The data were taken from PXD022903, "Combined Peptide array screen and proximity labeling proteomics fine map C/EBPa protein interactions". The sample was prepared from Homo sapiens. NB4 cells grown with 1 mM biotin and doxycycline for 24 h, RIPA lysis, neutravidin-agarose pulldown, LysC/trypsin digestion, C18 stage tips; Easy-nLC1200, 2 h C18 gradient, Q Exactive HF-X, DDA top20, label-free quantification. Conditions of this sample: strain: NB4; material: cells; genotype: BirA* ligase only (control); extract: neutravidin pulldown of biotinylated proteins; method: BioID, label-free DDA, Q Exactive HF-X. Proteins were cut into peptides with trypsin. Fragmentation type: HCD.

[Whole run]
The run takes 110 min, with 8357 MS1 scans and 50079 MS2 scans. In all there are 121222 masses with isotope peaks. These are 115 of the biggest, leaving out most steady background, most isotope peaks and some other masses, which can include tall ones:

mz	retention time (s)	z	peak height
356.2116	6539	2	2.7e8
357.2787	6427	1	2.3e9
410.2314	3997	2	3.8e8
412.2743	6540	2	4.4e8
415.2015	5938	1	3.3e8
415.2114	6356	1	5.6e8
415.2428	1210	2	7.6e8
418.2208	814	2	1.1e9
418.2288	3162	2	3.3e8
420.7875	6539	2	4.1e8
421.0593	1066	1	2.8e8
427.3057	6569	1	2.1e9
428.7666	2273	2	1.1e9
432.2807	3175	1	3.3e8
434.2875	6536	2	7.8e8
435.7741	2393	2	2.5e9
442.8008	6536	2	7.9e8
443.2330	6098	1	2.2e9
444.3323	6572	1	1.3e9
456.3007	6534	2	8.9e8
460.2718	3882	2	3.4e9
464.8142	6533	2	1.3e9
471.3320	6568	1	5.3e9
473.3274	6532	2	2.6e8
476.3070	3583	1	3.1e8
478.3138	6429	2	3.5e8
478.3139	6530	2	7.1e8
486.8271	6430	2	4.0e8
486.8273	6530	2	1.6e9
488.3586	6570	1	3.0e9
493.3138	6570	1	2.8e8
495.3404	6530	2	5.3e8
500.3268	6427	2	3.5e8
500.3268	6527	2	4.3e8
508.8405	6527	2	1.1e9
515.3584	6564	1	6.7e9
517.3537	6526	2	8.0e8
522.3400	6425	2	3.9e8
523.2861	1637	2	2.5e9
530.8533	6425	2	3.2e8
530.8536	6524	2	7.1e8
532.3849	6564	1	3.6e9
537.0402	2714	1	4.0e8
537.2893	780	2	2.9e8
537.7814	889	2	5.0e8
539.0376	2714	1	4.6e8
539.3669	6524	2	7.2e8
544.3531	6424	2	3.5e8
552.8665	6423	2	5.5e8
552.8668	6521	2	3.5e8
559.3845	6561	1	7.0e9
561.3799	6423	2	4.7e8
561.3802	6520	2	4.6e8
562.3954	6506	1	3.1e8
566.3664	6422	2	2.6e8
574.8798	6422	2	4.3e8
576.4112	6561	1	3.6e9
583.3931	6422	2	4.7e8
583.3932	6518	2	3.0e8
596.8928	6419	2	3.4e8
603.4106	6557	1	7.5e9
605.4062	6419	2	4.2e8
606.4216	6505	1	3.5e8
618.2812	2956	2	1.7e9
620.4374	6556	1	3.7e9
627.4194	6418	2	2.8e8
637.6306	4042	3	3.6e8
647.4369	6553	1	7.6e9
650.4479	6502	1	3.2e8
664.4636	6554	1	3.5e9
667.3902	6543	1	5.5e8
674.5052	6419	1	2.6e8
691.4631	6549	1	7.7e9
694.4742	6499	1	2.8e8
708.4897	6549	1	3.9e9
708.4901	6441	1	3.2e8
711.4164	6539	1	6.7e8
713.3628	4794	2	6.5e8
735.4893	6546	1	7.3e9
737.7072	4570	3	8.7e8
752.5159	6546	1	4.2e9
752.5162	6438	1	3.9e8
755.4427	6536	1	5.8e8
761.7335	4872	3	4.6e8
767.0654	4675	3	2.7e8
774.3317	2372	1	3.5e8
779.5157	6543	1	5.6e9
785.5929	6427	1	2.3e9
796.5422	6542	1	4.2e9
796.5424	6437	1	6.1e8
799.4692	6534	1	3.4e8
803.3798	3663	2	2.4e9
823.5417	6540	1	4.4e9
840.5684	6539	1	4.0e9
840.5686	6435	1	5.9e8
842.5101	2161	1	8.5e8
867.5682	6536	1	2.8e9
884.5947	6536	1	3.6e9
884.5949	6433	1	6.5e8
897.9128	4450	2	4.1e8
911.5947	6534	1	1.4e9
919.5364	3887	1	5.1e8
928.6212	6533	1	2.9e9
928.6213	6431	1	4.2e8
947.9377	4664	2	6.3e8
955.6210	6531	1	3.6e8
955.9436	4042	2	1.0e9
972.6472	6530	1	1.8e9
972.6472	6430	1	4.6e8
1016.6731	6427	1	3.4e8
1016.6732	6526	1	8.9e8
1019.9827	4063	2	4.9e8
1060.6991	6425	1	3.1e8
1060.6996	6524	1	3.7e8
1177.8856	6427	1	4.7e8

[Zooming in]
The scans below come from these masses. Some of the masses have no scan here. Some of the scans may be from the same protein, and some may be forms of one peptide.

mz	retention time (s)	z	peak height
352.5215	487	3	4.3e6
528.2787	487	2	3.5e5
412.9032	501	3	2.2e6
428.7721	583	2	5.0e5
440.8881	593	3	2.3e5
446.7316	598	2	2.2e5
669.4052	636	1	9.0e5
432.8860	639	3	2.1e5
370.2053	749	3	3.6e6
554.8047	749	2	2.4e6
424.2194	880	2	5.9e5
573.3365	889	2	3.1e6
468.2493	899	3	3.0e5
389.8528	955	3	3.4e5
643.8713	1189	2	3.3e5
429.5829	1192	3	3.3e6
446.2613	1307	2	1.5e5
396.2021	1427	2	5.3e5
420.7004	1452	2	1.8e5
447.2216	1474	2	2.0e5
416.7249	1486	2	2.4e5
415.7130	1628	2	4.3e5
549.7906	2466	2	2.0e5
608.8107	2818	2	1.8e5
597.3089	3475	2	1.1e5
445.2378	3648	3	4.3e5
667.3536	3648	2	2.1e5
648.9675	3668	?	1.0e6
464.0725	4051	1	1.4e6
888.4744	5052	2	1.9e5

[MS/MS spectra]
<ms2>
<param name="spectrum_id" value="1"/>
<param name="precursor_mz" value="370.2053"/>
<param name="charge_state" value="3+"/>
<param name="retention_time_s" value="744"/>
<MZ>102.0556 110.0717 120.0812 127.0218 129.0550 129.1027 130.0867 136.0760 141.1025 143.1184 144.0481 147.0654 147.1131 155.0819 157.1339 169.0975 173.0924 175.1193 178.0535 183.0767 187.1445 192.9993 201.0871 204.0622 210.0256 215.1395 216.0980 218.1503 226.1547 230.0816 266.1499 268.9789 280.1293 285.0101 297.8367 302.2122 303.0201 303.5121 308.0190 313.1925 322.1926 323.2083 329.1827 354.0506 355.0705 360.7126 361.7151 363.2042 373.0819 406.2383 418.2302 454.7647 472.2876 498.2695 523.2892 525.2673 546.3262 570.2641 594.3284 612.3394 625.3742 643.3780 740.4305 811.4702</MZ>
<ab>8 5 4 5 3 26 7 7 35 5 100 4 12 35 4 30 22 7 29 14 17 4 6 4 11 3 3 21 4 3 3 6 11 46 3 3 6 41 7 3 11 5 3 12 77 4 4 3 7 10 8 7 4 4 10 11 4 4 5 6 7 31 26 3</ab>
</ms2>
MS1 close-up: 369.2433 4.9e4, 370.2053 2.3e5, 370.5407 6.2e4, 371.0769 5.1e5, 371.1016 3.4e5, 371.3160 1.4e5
Explained peaks: 147.11 is y1 | 218.15 is y2 | 418.23 is y4 | 546.33 is y5 | 643.38 is y6 | 322.19 is y6²⁺ | 740.43 is y7 | 811.47 is y8 | 406.24 is y8²⁺ | 454.76 is y9²⁺ | 303.51 is y9³⁺ | 201.09 is b2 | 129.10 is y1-H2O | 130.09 is y1-NH3 | 329.18 is y3-H2O | 625.37 is y6-H2O | 361.72 is y7-H2O²⁺ | 183.08 is b2-H2O | 280.13 is b3-H2O | 102.06 is a1 | 173.09 is a2 | 266.15 is internal PAP | 323.21 is internal PPK | 363.20 is internal PAPP | 523.29 is internal PPKAE | 594.33 is internal PPKAEA
Peptide: EAPAPPKAEAK
Confidence: secure, 99%
Not ruled out: -

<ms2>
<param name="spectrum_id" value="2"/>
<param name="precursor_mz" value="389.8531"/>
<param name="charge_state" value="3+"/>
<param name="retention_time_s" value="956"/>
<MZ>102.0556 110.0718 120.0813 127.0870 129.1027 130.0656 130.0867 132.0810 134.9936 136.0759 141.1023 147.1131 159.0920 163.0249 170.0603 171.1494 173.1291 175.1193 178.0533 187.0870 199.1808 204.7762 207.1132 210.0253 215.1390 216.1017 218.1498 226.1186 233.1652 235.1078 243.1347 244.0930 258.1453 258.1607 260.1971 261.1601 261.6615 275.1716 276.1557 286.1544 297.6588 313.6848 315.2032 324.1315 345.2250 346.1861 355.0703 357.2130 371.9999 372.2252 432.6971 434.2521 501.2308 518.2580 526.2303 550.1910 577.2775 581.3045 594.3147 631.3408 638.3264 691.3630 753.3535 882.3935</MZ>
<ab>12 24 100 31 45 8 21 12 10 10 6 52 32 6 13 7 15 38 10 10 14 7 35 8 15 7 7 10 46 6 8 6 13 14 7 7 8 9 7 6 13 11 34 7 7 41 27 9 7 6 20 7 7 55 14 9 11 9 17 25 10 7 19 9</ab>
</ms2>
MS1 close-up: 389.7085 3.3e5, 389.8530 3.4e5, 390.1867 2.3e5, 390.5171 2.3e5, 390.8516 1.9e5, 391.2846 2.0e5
Explained peaks: 147.11 is y1 | 218.15 is y2 | 315.20 is y3 | 581.30 is y5 | 638.33 is y6 | 753.35 is y7 | 882.39 is y8 | 286.15 is b2 | 129.10 is y1-H2O | 130.09 is y1-NH3 | 434.25 is y4-H2O | 432.70 is y8-H2O²⁺ | 526.23 is y9-NH3²⁺ | 258.16 is a2 | 324.13 is internal GEH | 102.06 is imm(E) | 110.07 is imm(H) | 159.09 is imm(W)
Peptide: VWEDGEHPAK
Confidence: secure, 98%
Not ruled out: -

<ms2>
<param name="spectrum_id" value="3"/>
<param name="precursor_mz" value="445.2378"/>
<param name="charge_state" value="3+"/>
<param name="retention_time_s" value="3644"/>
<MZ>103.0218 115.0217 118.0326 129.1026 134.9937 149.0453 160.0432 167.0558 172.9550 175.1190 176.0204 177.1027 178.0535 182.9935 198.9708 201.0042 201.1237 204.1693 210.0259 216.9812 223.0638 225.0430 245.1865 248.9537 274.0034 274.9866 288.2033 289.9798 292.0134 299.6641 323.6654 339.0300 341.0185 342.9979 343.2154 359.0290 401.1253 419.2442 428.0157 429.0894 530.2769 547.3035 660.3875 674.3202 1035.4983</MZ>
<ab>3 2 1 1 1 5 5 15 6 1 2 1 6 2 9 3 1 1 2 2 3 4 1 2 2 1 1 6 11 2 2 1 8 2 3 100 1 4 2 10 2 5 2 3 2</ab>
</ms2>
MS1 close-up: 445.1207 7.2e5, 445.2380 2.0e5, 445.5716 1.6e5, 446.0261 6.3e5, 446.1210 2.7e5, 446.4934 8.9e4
Explained peaks: 175.12 is y1 | 288.20 is y2 | 419.24 is y3 | 547.30 is y4 | 660.39 is y5 | 1035.50 is y8 | 674.32 is b6 | 530.28 is y4-NH3
Peptide: IGKDEMLQMIR
Confidence: probable, 90%
Not ruled out: -

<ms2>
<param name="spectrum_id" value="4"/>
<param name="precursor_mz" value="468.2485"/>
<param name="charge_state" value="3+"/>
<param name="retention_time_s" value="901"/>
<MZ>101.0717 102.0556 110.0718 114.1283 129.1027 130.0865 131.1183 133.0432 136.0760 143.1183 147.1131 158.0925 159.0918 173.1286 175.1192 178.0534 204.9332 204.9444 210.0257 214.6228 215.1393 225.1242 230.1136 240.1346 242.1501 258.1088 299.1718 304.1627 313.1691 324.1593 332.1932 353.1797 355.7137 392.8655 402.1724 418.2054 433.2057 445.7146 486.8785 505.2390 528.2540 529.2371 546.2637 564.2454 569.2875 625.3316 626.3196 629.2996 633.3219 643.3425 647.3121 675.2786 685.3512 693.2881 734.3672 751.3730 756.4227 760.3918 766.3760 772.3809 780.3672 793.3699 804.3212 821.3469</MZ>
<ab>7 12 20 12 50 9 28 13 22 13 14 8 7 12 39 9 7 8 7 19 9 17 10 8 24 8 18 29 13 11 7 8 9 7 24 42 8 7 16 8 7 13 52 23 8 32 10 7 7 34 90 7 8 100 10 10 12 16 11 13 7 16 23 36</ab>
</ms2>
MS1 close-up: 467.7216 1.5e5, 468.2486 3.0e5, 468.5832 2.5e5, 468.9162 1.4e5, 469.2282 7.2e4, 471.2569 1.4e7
Explained peaks: 175.12 is y1 | 304.16 is y2 | 418.21 is y3 | 546.26 is y4 | 647.31 is y5 | 324.16 is y5²⁺ | 760.39 is y6 | 643.34 is b6 | 756.42 is b7 | 158.09 is y1-NH3 | 528.25 is y4-H2O | 529.24 is y4-NH3 | 629.30 is y5-H2O | 625.33 is b6-H2O | 626.32 is b6-NH3 | 313.17 is b6-H2O²⁺ | 101.07 is imm(Q) | 102.06 is imm(E)
Peptide: KLENGTITQNER
Confidence: secure, 99%
Not ruled out: -

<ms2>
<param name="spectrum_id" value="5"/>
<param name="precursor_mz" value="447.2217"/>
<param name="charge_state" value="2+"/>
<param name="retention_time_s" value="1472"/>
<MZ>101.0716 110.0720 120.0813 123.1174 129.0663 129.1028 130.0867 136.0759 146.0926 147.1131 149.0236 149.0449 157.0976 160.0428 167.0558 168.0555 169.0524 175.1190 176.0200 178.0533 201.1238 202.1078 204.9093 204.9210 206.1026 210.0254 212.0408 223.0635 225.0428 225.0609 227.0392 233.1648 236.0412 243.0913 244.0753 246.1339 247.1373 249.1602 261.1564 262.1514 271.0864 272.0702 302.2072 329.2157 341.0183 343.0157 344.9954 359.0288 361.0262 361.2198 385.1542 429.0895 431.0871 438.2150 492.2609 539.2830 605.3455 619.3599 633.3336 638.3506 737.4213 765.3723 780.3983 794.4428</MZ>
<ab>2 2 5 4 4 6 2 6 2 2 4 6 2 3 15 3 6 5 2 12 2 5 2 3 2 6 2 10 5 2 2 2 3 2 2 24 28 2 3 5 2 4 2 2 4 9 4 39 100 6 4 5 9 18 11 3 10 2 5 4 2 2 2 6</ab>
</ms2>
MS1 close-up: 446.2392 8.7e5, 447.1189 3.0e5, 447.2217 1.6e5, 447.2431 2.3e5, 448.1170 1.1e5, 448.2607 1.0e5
Explained peaks: 175.12 is y1 | 262.15 is y2 | 361.22 is y3 | 492.26 is y4 | 605.35 is y5 | 765.37 is y6 | 271.09 is b2-H2O | 272.07 is b2-NH3 | 385.15 is b3-NH3 | 101.07 is a1 | 438.22 is prec-H2O²⁺
Peptide: QC[Carbamidomethyl]LMVSR
Confidence: secure, 99%
Not ruled out: -

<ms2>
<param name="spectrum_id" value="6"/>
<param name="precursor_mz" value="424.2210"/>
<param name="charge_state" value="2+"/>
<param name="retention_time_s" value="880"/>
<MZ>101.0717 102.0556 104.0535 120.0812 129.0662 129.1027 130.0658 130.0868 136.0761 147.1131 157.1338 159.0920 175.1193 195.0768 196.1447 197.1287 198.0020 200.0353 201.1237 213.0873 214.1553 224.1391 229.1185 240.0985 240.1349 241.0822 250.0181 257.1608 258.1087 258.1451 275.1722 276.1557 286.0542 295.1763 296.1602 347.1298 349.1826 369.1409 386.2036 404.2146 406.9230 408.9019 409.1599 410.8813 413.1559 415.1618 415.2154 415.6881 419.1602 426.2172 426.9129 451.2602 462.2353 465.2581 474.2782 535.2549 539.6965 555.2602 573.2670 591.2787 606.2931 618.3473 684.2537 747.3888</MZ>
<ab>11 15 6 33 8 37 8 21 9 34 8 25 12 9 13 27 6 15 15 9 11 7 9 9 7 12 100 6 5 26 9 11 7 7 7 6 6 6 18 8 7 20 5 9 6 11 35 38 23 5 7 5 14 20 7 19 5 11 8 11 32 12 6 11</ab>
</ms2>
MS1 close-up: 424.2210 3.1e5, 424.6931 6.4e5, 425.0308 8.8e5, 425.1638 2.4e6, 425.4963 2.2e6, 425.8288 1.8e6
Explained peaks: 147.11 is y1 | 275.17 is y2 | 404.21 is y3 | 535.25 is y4 | 606.29 is y5 | 573.27 is b5 | 129.10 is y1-H2O | 130.09 is y1-NH3 | 257.16 is y2-H2O | 258.15 is y2-NH3 | 386.20 is y3-H2O | 224.14 is b2-H2O | 295.18 is b3-H2O | 296.16 is b3-NH3 | 426.22 is b4-H2O | 555.26 is b5-H2O | 101.07 is a1 | 214.16 is a2 | 415.22 is prec-H2O²⁺ | 102.06 is imm(E) | 104.05 is imm(M)
Peptide: QLAMEQK
Confidence: secure, 99%
Not ruled out: -

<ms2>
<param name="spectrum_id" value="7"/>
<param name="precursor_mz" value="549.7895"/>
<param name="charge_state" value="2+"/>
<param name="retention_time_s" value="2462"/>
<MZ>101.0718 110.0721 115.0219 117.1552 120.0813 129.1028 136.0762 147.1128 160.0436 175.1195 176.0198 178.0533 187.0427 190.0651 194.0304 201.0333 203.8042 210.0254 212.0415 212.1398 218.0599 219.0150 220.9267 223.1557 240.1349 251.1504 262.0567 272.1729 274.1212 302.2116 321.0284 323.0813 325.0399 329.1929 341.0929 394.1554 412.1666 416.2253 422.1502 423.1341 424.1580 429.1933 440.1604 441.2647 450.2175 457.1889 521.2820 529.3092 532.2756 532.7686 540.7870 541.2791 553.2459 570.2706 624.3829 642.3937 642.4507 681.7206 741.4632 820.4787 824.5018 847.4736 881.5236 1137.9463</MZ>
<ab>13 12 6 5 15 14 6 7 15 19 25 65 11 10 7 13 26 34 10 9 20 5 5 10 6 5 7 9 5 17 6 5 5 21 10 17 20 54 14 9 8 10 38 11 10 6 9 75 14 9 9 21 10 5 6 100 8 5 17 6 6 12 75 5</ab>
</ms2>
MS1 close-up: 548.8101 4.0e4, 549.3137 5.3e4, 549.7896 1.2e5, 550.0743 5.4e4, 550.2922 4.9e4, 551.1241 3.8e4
Explained peaks: 175.12 is y1 | 272.17 is y2 | 329.19 is y3 | 416.23 is y4 | 529.31 is y5 | 642.39 is y6 | 741.46 is y7 | 824.50 is y8 | 881.52 is y9 | 441.26 is y9²⁺ | 521.28 is y10²⁺ | 218.06 is b2 | 457.19 is b5 | 570.27 is b6 | 624.38 is y6-H2O | 190.07 is a2 | 429.19 is a5 | 540.79 is prec-H2O²⁺ | 541.28 is prec-NH3²⁺ | 240.13 is internal GT[Dehydrated]V
Peptide: GC[Carbamidomethyl]GT[Dehydrated]VLLSGPR
Confidence: probable, 90%
Not ruled out: -

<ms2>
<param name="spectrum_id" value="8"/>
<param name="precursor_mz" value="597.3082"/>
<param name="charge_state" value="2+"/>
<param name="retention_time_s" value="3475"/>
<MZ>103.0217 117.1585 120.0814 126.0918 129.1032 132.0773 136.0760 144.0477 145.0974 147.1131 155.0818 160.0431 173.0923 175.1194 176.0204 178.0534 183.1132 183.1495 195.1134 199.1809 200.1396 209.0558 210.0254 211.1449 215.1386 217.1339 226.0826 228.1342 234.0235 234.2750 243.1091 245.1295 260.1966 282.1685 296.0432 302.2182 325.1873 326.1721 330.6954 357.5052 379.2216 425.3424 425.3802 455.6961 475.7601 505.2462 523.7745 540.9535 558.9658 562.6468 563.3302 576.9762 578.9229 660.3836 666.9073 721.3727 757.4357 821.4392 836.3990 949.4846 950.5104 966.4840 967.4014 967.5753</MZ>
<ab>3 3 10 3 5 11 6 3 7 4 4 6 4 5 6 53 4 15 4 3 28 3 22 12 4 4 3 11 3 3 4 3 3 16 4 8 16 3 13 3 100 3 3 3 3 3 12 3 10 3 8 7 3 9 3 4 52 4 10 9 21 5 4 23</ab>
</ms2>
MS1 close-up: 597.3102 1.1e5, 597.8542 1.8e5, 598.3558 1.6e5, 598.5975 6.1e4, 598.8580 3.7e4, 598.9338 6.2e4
Explained peaks: 147.11 is y1 | 260.20 is y2 | 721.37 is y7 | 836.40 is y8 | 949.48 is y9 | 523.77 is y10²⁺ | 245.13 is b2 | 129.10 is y1-H2O | 217.13 is a2 | 120.08 is imm(F)
Peptide: FPLDSTGSELK
Confidence: probable, 85%
Not ruled out: -
Looks chimeric with: NLPLPPPPPPR, charge 2, m/z 597.85; its peaks: 175.12 is y1 | 228.13 is b2 | 325.19 is b3 | 563.33 is y5 | 660.38 is y6 | 757.44 is y7 | 967.58 is y9

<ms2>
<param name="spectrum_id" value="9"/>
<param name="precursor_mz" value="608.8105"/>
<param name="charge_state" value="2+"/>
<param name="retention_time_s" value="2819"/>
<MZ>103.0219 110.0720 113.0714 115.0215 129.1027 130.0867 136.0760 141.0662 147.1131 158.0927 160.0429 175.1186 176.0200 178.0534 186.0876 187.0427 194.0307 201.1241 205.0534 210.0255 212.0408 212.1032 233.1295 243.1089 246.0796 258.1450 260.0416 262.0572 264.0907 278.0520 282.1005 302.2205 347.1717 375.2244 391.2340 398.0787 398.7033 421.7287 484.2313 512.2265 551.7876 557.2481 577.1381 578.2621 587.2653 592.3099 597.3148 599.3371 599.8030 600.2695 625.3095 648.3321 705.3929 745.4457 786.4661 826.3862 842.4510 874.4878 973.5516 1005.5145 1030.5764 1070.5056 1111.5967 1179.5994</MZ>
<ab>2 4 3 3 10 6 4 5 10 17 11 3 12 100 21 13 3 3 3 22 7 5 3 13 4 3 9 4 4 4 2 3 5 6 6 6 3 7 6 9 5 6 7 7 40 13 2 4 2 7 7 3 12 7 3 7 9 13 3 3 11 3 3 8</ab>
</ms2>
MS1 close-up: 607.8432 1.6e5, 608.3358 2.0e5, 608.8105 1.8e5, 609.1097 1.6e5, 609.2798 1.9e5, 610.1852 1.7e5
Explained peaks: 147.11 is y1 | 391.23 is y3 | 592.31 is y6 | 705.39 is y7 | 842.45 is y8 | 421.73 is y8²⁺ | 1005.51 is y9 | 551.79 is y10²⁺ | 212.10 is b3 | 512.23 is b5 | 625.31 is b6 | 826.39 is b9 | 1070.51 is b11 | 129.10 is y1-H2O | 130.09 is y1-NH3 | 484.23 is a5 | 597.31 is a6 | 599.80 is prec-H2O²⁺ | 110.07 is imm(H) | 136.08 is imm(Y)
Peptide: GGPYHIGGSPFK
Confidence: secure, 99%
Not ruled out: -

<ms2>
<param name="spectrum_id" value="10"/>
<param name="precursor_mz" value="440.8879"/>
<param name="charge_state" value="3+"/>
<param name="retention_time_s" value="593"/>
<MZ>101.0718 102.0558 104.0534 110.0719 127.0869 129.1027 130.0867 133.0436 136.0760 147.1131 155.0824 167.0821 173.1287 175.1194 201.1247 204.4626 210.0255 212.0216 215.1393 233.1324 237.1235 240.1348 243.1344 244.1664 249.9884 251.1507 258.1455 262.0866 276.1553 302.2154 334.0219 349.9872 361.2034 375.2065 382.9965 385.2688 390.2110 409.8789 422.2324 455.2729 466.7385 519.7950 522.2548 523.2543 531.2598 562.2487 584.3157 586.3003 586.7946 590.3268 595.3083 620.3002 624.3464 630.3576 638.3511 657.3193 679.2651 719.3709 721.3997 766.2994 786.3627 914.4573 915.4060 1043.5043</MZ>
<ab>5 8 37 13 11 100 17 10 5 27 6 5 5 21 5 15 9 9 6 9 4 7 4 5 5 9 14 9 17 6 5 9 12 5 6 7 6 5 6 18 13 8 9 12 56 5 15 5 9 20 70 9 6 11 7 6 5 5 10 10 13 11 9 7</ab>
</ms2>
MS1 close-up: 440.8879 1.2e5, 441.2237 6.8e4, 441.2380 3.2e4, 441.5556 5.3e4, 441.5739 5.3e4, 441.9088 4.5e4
Explained peaks: 147.11 is y1 | 276.16 is y2 | 466.74 is y7²⁺ | 531.26 is y8²⁺ | 595.31 is y9²⁺ | 523.25 is b8²⁺ | 129.10 is y1-H2O | 130.09 is y1-NH3 | 258.15 is y2-H2O | 914.46 is y7-H2O | 1043.50 is y8-H2O | 522.25 is y8-H2O²⁺ | 586.30 is y9-H2O²⁺ | 586.79 is y9-NH3²⁺ | 102.06 is imm(E) | 104.05 is imm(M)
Peptide: MKELREEEEK
Confidence: secure, 99%
Not ruled out: -

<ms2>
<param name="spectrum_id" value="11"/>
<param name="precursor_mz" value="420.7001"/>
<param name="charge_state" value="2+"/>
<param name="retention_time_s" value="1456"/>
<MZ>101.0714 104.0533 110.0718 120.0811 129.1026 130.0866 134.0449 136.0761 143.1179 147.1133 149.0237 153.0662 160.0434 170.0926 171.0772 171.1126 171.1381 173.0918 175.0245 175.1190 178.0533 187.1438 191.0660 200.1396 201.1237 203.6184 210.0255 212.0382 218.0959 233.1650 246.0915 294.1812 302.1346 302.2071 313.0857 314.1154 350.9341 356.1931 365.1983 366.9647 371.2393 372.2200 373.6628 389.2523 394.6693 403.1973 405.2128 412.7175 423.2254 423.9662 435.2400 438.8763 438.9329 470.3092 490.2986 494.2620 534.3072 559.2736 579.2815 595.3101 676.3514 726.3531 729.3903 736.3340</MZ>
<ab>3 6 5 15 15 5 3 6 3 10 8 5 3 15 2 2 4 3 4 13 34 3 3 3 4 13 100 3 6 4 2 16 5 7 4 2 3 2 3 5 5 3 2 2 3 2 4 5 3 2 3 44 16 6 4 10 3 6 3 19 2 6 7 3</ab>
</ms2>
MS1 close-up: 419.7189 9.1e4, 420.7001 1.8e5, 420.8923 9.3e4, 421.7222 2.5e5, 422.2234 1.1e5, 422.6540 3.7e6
Explained peaks: 147.11 is y1 | 294.18 is y2 | 423.23 is y3 | 494.26 is y4 | 595.31 is y5 | 726.35 is y6 | 246.09 is b2 | 129.10 is y1-H2O | 130.09 is y1-NH3 | 405.21 is y3-H2O | 218.10 is a2 | 104.05 is imm(M) | 120.08 is imm(F)
Peptide: NMTAEFK
Confidence: secure, 99%
Not ruled out: -

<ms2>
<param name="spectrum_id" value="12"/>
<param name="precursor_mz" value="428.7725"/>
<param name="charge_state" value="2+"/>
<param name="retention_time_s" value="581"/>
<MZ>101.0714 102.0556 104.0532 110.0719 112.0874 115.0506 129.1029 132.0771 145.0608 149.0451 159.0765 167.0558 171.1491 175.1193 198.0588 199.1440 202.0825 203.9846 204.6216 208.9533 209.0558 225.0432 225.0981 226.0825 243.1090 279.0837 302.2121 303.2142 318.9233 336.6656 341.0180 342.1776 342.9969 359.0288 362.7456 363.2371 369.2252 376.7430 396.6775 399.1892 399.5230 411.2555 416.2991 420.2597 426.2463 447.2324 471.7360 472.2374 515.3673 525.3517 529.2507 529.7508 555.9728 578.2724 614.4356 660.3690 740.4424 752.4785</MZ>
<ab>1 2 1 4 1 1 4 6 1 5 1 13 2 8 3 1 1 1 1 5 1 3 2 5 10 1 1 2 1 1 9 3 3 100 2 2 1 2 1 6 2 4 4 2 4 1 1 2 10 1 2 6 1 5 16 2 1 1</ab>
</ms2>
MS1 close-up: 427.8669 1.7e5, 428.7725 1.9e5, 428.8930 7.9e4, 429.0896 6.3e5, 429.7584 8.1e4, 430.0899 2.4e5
Explained peaks: 175.12 is y1 | 303.21 is y2 | 416.30 is y3 | 515.37 is y4 | 614.44 is y5 | 243.11 is b2 | 342.18 is b3 | 363.24 is y6-NH3²⁺ | 225.10 is b2-H2O | 226.08 is b2-NH3 | 420.26 is prec-NH3²⁺ | 101.07 is imm(Q) | 112.09 is imm(R-NH3)
Peptide: NQVVLKR
Confidence: secure, 98%
Not ruled out: -

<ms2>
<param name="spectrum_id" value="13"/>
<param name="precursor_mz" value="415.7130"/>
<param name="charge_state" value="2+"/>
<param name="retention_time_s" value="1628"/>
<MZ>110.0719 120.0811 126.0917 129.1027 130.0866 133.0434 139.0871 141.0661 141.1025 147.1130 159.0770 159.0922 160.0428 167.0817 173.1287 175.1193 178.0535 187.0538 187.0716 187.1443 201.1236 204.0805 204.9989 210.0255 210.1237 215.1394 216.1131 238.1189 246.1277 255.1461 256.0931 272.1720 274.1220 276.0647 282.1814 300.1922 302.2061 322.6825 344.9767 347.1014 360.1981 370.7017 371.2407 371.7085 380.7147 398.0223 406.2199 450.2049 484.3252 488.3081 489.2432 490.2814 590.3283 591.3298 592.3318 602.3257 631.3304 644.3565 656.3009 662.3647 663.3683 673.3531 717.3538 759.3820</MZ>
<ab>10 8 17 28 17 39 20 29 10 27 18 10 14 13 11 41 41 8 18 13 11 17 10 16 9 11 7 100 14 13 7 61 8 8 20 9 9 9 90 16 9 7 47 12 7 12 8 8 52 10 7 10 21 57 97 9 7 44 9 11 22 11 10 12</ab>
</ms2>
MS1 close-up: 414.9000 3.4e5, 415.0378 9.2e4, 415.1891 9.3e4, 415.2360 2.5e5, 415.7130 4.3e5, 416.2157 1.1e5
Explained peaks: 175.12 is y1 | 272.17 is y2 | 371.24 is y3 | 484.33 is y4 | 644.36 is y5 | 322.68 is y5²⁺ | 759.38 is y6 | 187.07 is b2 | 347.10 is b3 | 255.15 is y2-NH3 | 159.08 is a2 | 133.04 is imm(C(cam))
Peptide: ADC[Carbamidomethyl]LVPR
Confidence: secure, 99%
Not ruled out: -

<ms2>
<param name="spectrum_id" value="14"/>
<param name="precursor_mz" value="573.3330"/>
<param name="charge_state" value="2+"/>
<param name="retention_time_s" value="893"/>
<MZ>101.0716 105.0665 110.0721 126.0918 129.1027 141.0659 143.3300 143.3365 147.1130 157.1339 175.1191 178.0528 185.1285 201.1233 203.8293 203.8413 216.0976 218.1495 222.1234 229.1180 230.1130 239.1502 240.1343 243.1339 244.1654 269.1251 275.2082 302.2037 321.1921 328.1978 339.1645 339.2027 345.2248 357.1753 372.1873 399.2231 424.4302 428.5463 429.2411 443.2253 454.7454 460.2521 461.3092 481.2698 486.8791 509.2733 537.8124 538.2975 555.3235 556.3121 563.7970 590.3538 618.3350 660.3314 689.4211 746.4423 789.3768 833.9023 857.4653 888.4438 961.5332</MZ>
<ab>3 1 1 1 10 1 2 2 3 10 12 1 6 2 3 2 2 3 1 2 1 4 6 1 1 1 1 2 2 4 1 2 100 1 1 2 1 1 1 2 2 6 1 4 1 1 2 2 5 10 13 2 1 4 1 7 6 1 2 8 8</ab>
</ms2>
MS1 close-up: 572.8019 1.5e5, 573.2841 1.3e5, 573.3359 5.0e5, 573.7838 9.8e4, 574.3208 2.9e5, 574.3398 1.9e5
Explained peaks: 147.11 is y1 | 275.21 is y2 | 461.31 is y4 | 590.35 is y5 | 689.42 is y6 | 746.44 is y7 | 961.53 is y9 | 481.27 is y9²⁺ | 537.81 is y10²⁺ | 185.13 is b2 | 556.31 is b6 | 129.10 is y1-H2O | 429.24 is y8-NH3²⁺ | 538.30 is b6-H2O | 157.13 is a2 | 244.17 is a3 | 372.19 is internal SQGV | 101.07 is imm(Q)
Peptide: ALSQGVESVKK
Confidence: secure, 99%
Not ruled out: -

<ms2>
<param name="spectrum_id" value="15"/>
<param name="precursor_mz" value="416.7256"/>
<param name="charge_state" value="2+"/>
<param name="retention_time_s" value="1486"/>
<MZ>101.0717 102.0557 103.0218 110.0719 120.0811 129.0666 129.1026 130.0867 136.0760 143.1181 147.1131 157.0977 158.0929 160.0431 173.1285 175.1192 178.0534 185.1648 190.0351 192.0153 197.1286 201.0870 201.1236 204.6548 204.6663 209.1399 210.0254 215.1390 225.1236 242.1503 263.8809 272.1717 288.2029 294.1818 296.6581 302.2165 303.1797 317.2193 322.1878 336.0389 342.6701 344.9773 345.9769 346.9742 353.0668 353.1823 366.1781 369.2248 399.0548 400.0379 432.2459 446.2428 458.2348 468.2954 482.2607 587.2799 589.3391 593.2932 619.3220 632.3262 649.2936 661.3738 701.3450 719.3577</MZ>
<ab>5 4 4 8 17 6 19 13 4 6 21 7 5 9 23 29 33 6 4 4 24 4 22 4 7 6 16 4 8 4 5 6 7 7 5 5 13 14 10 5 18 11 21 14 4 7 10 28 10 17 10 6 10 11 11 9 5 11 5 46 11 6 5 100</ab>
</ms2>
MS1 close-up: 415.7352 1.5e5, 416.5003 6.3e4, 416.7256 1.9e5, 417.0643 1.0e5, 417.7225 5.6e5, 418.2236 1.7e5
Explained peaks: 147.11 is y1 | 317.22 is y3 | 432.25 is y4 | 632.33 is y6 | 719.36 is y7 | 201.12 is b2 | 129.10 is y1-H2O | 130.09 is y1-NH3 | 701.35 is y7-H2O | 173.13 is a2 | 102.06 is imm(E)
Peptide: ISAEDGLK
Confidence: secure, 99%
Not ruled out: -

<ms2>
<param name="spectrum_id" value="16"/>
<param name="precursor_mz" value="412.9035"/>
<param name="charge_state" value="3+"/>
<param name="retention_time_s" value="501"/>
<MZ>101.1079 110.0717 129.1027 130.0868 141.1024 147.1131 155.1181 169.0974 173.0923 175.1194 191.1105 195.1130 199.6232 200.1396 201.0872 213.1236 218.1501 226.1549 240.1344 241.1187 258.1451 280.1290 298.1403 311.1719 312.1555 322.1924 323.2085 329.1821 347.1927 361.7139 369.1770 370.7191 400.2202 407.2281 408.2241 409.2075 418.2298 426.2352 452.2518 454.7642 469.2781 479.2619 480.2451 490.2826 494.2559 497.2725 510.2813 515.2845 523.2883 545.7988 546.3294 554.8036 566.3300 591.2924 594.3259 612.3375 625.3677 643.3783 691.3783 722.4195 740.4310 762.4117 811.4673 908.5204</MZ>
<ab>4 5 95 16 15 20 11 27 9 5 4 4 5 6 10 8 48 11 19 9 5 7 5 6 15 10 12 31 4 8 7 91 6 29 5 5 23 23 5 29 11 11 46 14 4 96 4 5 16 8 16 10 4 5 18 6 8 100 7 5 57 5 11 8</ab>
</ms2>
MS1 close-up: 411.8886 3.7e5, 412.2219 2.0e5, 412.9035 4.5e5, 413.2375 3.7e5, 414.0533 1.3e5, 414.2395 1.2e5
Against scan 1, the neutral mass is about 128.09 Da heavier. Shared peaks include scan 1's y2, y4, y5, y6, y6²⁺, y7, y8 and y9²⁺. Moved by the same mass: scan 1's b2 to 329.18 (b3 here).
Explained peaks: 147.11 is y1 | 218.15 is y2 | 347.19 is y3 | 418.23 is y4 | 546.33 is y5 | 643.38 is y6 | 322.19 is y6²⁺ | 740.43 is y7 | 370.72 is y7²⁺ | 811.47 is y8 | 908.52 is y9 | 454.76 is y9²⁺ | 490.28 is y10²⁺ | 554.80 is y11²⁺ | 258.15 is b2 | 329.18 is b3 | 426.24 is b4 | 497.27 is b5 | 594.33 is b6 | 691.38 is b7 | 510.28 is b10²⁺ | 545.80 is b11²⁺ | 129.10 is y1-H2O | 130.09 is y1-NH3 | 200.14 is y2-H2O | 400.22 is y4-H2O | 625.37 is y6-H2O | 722.42 is y7-H2O | 361.71 is y7-H2O²⁺ | 240.13 is b2-H2O | 241.12 is b2-NH3 | 311.17 is b3-H2O | 312.16 is b3-NH3 | 408.22 is b4-H2O | 409.21 is b4-NH3 | 479.26 is b5-H2O | 480.25 is b5-NH3 | 101.11 is a1 | 469.28 is a5 | 566.33 is a6 | 407.23 is prec-NH3³⁺ | 141.10 is internal AP-CO | 169.10 is internal AP | 173.09 is internal EA-CO | 195.11 is internal PP | 201.09 is internal EA | 226.15 is internal PK | 280.13 is internal EAP-H2O | 298.14 is internal EAP | 323.21 is internal PPK | 369.18 is internal EAPA | 523.29 is internal PPKAE
Peptide: KEAPAPPKAEAK
Confidence: secure, 99%
Not ruled out: -

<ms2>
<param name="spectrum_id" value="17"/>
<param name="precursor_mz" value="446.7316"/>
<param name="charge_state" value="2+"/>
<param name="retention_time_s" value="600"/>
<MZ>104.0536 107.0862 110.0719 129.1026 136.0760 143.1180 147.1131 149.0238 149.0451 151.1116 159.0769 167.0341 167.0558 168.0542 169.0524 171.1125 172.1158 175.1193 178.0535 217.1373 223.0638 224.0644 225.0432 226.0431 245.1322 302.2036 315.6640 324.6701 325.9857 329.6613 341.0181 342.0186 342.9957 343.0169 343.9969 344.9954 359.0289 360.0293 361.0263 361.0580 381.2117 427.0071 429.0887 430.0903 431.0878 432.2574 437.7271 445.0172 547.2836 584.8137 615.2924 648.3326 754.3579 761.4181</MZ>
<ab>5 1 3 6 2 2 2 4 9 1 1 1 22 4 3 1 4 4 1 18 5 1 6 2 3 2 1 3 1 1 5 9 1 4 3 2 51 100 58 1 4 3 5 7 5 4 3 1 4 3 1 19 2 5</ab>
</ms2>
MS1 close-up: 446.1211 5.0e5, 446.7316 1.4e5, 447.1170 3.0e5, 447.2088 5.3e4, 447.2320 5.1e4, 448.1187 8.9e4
Explained peaks: 175.12 is y1 | 432.26 is y3 | 547.28 is y4 | 648.33 is y5 | 324.67 is y5²⁺ | 761.42 is y6 | 381.21 is y6²⁺ | 245.13 is b2 | 315.66 is y5-H2O²⁺ | 217.14 is a2 | 437.73 is prec-H2O²⁺ | 104.05 is imm(M)
Peptide: MLTDKER
Confidence: secure, 98%
Not ruled out: -

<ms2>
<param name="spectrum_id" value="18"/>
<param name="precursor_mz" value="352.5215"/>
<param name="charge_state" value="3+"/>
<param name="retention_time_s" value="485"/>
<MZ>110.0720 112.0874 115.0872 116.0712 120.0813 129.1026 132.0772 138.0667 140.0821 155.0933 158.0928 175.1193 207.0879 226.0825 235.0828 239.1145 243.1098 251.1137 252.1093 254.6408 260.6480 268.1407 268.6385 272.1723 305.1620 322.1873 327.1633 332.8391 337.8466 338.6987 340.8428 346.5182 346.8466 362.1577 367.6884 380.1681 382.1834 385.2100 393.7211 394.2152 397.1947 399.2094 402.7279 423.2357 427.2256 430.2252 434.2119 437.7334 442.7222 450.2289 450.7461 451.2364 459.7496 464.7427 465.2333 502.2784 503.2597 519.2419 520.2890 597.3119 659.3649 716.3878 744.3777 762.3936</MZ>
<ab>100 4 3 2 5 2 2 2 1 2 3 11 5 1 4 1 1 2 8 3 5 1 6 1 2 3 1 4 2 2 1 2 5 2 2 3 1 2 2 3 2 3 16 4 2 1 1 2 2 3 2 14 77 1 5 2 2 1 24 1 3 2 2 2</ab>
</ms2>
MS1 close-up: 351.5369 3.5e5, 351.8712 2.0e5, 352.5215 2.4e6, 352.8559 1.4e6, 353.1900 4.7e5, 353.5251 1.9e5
Explained peaks: 175.12 is y1 | 322.19 is y2 | 423.24 is y3 | 520.29 is y4 | 260.65 is y4²⁺ | 338.70 is y5²⁺ | 402.73 is y6²⁺ | 459.75 is y7²⁺ | 252.11 is b2 | 380.17 is b3 | 268.64 is b4²⁺ | 367.69 is b6²⁺ | 158.09 is y1-NH3 | 305.16 is y2-NH3 | 502.28 is y4-H2O | 503.26 is y4-NH3 | 659.36 is y5-NH3 | 393.72 is y6-H2O²⁺ | 394.22 is y6-NH3²⁺ | 450.75 is y7-H2O²⁺ | 451.24 is y7-NH3²⁺ | 235.08 is b2-NH3 | 362.16 is b3-H2O | 519.24 is b4-NH3 | 346.52 is prec-H2O³⁺ | 346.85 is prec-NH3³⁺ | 243.11 is internal NQ | 399.21 is internal NQR | 110.07 is imm(H) | 112.09 is imm(R-NH3) | 120.08 is imm(F)
Peptide: HNQRPTFR
Confidence: secure, 99%
Not ruled out: -

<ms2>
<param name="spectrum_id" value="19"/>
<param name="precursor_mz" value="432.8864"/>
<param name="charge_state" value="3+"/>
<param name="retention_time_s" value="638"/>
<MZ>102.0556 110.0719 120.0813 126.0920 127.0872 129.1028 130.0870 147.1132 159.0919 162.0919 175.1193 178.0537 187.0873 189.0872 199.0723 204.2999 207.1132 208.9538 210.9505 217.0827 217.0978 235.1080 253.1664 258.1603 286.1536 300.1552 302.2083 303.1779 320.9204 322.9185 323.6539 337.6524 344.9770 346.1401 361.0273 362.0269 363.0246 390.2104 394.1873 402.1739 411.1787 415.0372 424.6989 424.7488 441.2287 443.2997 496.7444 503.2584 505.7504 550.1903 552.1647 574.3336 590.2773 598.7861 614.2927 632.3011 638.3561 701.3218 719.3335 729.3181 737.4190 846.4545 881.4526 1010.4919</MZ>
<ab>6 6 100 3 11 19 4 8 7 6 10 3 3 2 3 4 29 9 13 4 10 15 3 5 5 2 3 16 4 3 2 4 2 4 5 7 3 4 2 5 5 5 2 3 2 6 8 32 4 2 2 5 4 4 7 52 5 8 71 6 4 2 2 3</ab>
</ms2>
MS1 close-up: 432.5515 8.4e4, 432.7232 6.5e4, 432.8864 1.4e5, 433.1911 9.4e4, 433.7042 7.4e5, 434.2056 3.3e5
Explained peaks: 147.11 is y1 | 443.30 is y4 | 881.45 is y8 | 441.23 is y8²⁺ | 1010.49 is y9 | 505.75 is y9²⁺ | 598.79 is y10²⁺ | 286.15 is b2 | 129.10 is y1-H2O | 130.09 is y1-NH3 | 496.74 is y9-H2O²⁺ | 590.28 is y10-NH3²⁺ | 258.16 is a2 | 102.06 is imm(E) | 110.07 is imm(H) | 159.09 is imm(W)
Peptide: VWEDGEHPAKK picked at isotope +1
Confidence: favoured, 80%
Not ruled out: -

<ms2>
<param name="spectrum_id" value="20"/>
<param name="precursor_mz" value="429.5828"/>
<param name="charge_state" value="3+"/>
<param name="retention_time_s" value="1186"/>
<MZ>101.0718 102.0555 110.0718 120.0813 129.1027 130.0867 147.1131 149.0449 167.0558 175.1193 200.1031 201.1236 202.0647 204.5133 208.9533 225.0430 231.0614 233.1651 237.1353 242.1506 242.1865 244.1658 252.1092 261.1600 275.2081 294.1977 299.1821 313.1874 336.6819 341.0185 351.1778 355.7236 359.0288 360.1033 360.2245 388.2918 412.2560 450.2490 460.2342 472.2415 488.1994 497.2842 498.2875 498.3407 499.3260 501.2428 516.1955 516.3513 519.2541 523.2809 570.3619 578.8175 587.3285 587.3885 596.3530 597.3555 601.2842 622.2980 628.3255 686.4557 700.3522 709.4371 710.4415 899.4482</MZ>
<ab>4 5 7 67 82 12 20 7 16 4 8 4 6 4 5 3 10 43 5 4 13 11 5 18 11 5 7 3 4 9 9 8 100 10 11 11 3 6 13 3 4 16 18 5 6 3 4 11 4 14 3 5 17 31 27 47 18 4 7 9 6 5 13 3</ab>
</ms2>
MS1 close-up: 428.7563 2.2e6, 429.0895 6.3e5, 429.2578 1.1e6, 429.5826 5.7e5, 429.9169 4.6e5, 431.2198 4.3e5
Explained peaks: 147.11 is y1 | 275.21 is y2 | 388.29 is y3 | 516.35 is y4 | 587.39 is y5 | 294.20 is y5²⁺ | 686.46 is y6 | 523.28 is y9²⁺ | 587.33 is y10²⁺ | 242.19 is b2 | 472.24 is b4 | 601.28 is b5 | 700.35 is b6 | 899.45 is b8 | 129.10 is y1-H2O | 130.09 is y1-NH3 | 498.34 is y4-H2O | 499.33 is y4-NH3 | 570.36 is y5-NH3 | 578.82 is y10-NH3²⁺ | 313.19 is internal AQL | 360.10 is internal DDE | 412.26 is internal VAQL | 488.20 is internal KDDE | 101.07 is imm(Q) | 102.06 is imm(E)
Peptide: LKDDEVAQLKK
Confidence: secure, 99%
Not ruled out: -
Looks chimeric with: FLVHNVK, charge 2, m/z 428.76; its peaks: 261.16 is b2 | 360.22 is y3 | 497.28 is b4 | 596.35 is y5 | 709.44 is y6

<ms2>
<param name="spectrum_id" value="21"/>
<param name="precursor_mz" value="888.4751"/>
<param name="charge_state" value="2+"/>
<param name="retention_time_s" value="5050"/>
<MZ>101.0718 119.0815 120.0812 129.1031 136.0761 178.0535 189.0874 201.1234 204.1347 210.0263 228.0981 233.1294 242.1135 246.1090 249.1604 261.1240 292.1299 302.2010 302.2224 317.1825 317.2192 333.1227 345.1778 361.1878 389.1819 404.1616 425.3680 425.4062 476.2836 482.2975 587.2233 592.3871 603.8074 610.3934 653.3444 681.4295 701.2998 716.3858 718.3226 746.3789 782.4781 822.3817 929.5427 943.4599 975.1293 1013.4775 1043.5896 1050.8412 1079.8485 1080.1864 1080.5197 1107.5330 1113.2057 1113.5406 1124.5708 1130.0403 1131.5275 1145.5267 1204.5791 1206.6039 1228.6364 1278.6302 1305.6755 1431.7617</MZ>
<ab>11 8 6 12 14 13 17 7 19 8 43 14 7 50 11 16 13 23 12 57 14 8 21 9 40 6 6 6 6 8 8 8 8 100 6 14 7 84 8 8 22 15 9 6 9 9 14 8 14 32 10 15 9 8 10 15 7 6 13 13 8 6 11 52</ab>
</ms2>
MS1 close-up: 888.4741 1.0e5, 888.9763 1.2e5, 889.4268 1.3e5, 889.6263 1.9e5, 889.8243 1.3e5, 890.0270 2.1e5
Explained peaks: 204.13 is y2 | 317.22 is y3 | 610.39 is y6 | 681.43 is y7 | 782.48 is y8 | 929.54 is y9 | 1043.59 is y10 | 1431.76 is y14 | 716.39 is y14²⁺ | 189.09 is b2 | 246.11 is b3 | 345.18 is b4 | 129.10 is y1-H2O | 228.10 is b3-H2O | 317.18 is a4 | 242.11 is internal PSG | 292.13 is internal SGF | 389.18 is internal PSGF | 120.08 is imm(F)
Peptide: TSGVPSGFNFTAPPVLGK
Confidence: secure, 99%
Not ruled out: -

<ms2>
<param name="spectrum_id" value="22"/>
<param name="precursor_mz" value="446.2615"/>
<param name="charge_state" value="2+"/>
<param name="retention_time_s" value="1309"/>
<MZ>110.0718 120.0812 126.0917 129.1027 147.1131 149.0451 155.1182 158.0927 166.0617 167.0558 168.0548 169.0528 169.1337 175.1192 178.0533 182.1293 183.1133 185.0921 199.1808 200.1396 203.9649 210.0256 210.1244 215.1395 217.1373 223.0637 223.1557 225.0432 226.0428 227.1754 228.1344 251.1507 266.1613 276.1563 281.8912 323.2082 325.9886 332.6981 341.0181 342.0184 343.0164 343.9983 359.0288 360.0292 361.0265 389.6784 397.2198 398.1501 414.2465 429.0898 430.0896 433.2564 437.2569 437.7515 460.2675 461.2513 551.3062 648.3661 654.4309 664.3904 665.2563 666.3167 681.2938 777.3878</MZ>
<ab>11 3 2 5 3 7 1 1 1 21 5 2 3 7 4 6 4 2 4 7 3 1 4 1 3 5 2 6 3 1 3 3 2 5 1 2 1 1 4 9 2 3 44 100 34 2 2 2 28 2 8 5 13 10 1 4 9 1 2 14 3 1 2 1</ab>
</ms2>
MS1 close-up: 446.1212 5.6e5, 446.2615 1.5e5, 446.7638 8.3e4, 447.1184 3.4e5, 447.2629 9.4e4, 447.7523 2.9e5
Explained peaks: 175.12 is y1 | 414.25 is y4 | 551.31 is y5 | 276.16 is y5²⁺ | 664.39 is y6 | 332.70 is y6²⁺ | 228.13 is b2 | 158.09 is y1-NH3 | 397.22 is y4-NH3 | 210.12 is b2-H2O | 323.21 is b3-H2O | 460.27 is b4-H2O | 461.25 is b4-NH3 | 200.14 is a2 | 437.26 is prec-H2O²⁺ | 437.75 is prec-NH3²⁺ | 110.07 is imm(H)
Peptide: QVLHPAAR
Confidence: secure, 98%
Not ruled out: -

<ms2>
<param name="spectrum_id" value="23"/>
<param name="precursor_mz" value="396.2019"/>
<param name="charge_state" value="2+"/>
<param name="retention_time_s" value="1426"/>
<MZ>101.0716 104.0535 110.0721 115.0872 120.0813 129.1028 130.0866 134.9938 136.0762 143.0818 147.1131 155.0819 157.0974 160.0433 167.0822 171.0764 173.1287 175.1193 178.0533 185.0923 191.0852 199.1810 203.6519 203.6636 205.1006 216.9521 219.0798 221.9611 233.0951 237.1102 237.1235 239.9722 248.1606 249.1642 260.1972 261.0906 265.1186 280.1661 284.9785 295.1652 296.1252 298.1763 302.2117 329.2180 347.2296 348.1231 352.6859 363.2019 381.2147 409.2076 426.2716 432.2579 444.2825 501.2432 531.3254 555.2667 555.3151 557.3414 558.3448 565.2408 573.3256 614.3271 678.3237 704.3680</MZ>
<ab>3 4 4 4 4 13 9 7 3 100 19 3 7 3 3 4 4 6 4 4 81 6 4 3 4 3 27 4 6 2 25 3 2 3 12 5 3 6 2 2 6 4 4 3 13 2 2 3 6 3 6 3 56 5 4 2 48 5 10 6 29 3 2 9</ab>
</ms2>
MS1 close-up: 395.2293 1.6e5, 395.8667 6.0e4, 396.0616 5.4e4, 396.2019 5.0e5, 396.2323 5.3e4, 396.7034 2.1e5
Explained peaks: 147.11 is y1 | 260.20 is y2 | 347.23 is y3 | 444.28 is y4 | 573.33 is y5 | 704.37 is y6 | 352.69 is y6²⁺ | 219.08 is b2 | 348.12 is b3 | 129.10 is y1-H2O | 130.09 is y1-NH3 | 329.22 is y3-H2O | 426.27 is y4-H2O | 555.32 is y5-H2O | 191.09 is a2 | 157.10 is internal PS-CO | 167.08 is internal PS-H2O | 185.09 is internal PS | 233.10 is internal ME-CO | 261.09 is internal ME | 280.17 is internal PSL-H2O | 298.18 is internal PSL | 104.05 is imm(M)
Peptide: SMEPSLK
Confidence: secure, 99%
Not ruled out: -

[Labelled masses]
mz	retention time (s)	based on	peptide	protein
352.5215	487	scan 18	HNQRPTFR	FLNA
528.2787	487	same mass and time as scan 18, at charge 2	HNQRPTFR	FLNA
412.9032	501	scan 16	KEAPAPPKAEAK	RPL23A
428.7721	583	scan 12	NQVVLKR	RPL18
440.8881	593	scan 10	MKELREEEEK	ZMAT2
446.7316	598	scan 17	MLTDKER	LMNB1
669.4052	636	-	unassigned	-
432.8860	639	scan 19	VWEDGEHPAKK picked at isotope +1 (uncertain)	PUS1, if the peptide is right
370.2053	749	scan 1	EAPAPPKAEAK	RPL23A
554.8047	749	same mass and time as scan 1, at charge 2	EAPAPPKAEAK	RPL23A
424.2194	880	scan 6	QLAMEQK	DACH1
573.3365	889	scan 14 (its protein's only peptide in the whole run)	ALSQGVESVKK	TIMM44 (rests on one peptide)
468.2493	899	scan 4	KLENGTITQNER	ITPR2
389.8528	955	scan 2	VWEDGEHPAK	PUS1
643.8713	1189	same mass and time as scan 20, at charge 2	LKDDEVAQLKK	LDHB
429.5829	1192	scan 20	LKDDEVAQLKK	LDHB
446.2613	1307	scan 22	QVLHPAAR	CCT4
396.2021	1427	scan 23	SMEPSLK	NCKAP1L
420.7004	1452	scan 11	NMTAEFK	RRP1B
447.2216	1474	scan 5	QC[Carbamidomethyl]LMVSR	PCCA
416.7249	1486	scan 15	ISAEDGLK	CDK11A (or a close relative)
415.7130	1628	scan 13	ADC[Carbamidomethyl]LVPR	ITPR2
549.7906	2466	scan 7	GC[Carbamidomethyl]GT[Dehydrated]VLLSGPR	RPL18
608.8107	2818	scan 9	GGPYHIGGSPFK	FLNA
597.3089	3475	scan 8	FPLDSTGSELK	UBFD1
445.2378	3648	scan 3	IGKDEMLQMIR	SMARCA5
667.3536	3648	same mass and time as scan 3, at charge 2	IGKDEMLQMIR	SMARCA5
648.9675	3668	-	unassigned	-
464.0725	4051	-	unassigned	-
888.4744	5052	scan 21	TSGVPSGFNFTAPPVLGK	NUP214

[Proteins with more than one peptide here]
- Scans 1 and 16: 2 peptides of Large ribosomal subunit protein uL23 (RPL23A, P62750). These scans cover residues 7-18 of its 156 residues.
- Scans 4 and 13: 2 peptides of Inositol 1,4,5-trisphosphate-gated calcium channel ITPR2 (ITPR2, Q14571). These scans cover residues 377-383 and 458-469 of its 2701 residues.
- Scans 7 and 12: 2 peptides of Large ribosomal subunit protein eL18 (RPL18, Q07020). These scans cover residues 44-50 and 133-143 of its 188 residues.
- Scans 9 and 18: 2 peptides of Filamin-A (FLNA, P21333). These scans cover residues 93-100 and 2502-2513 of its 2647 residues.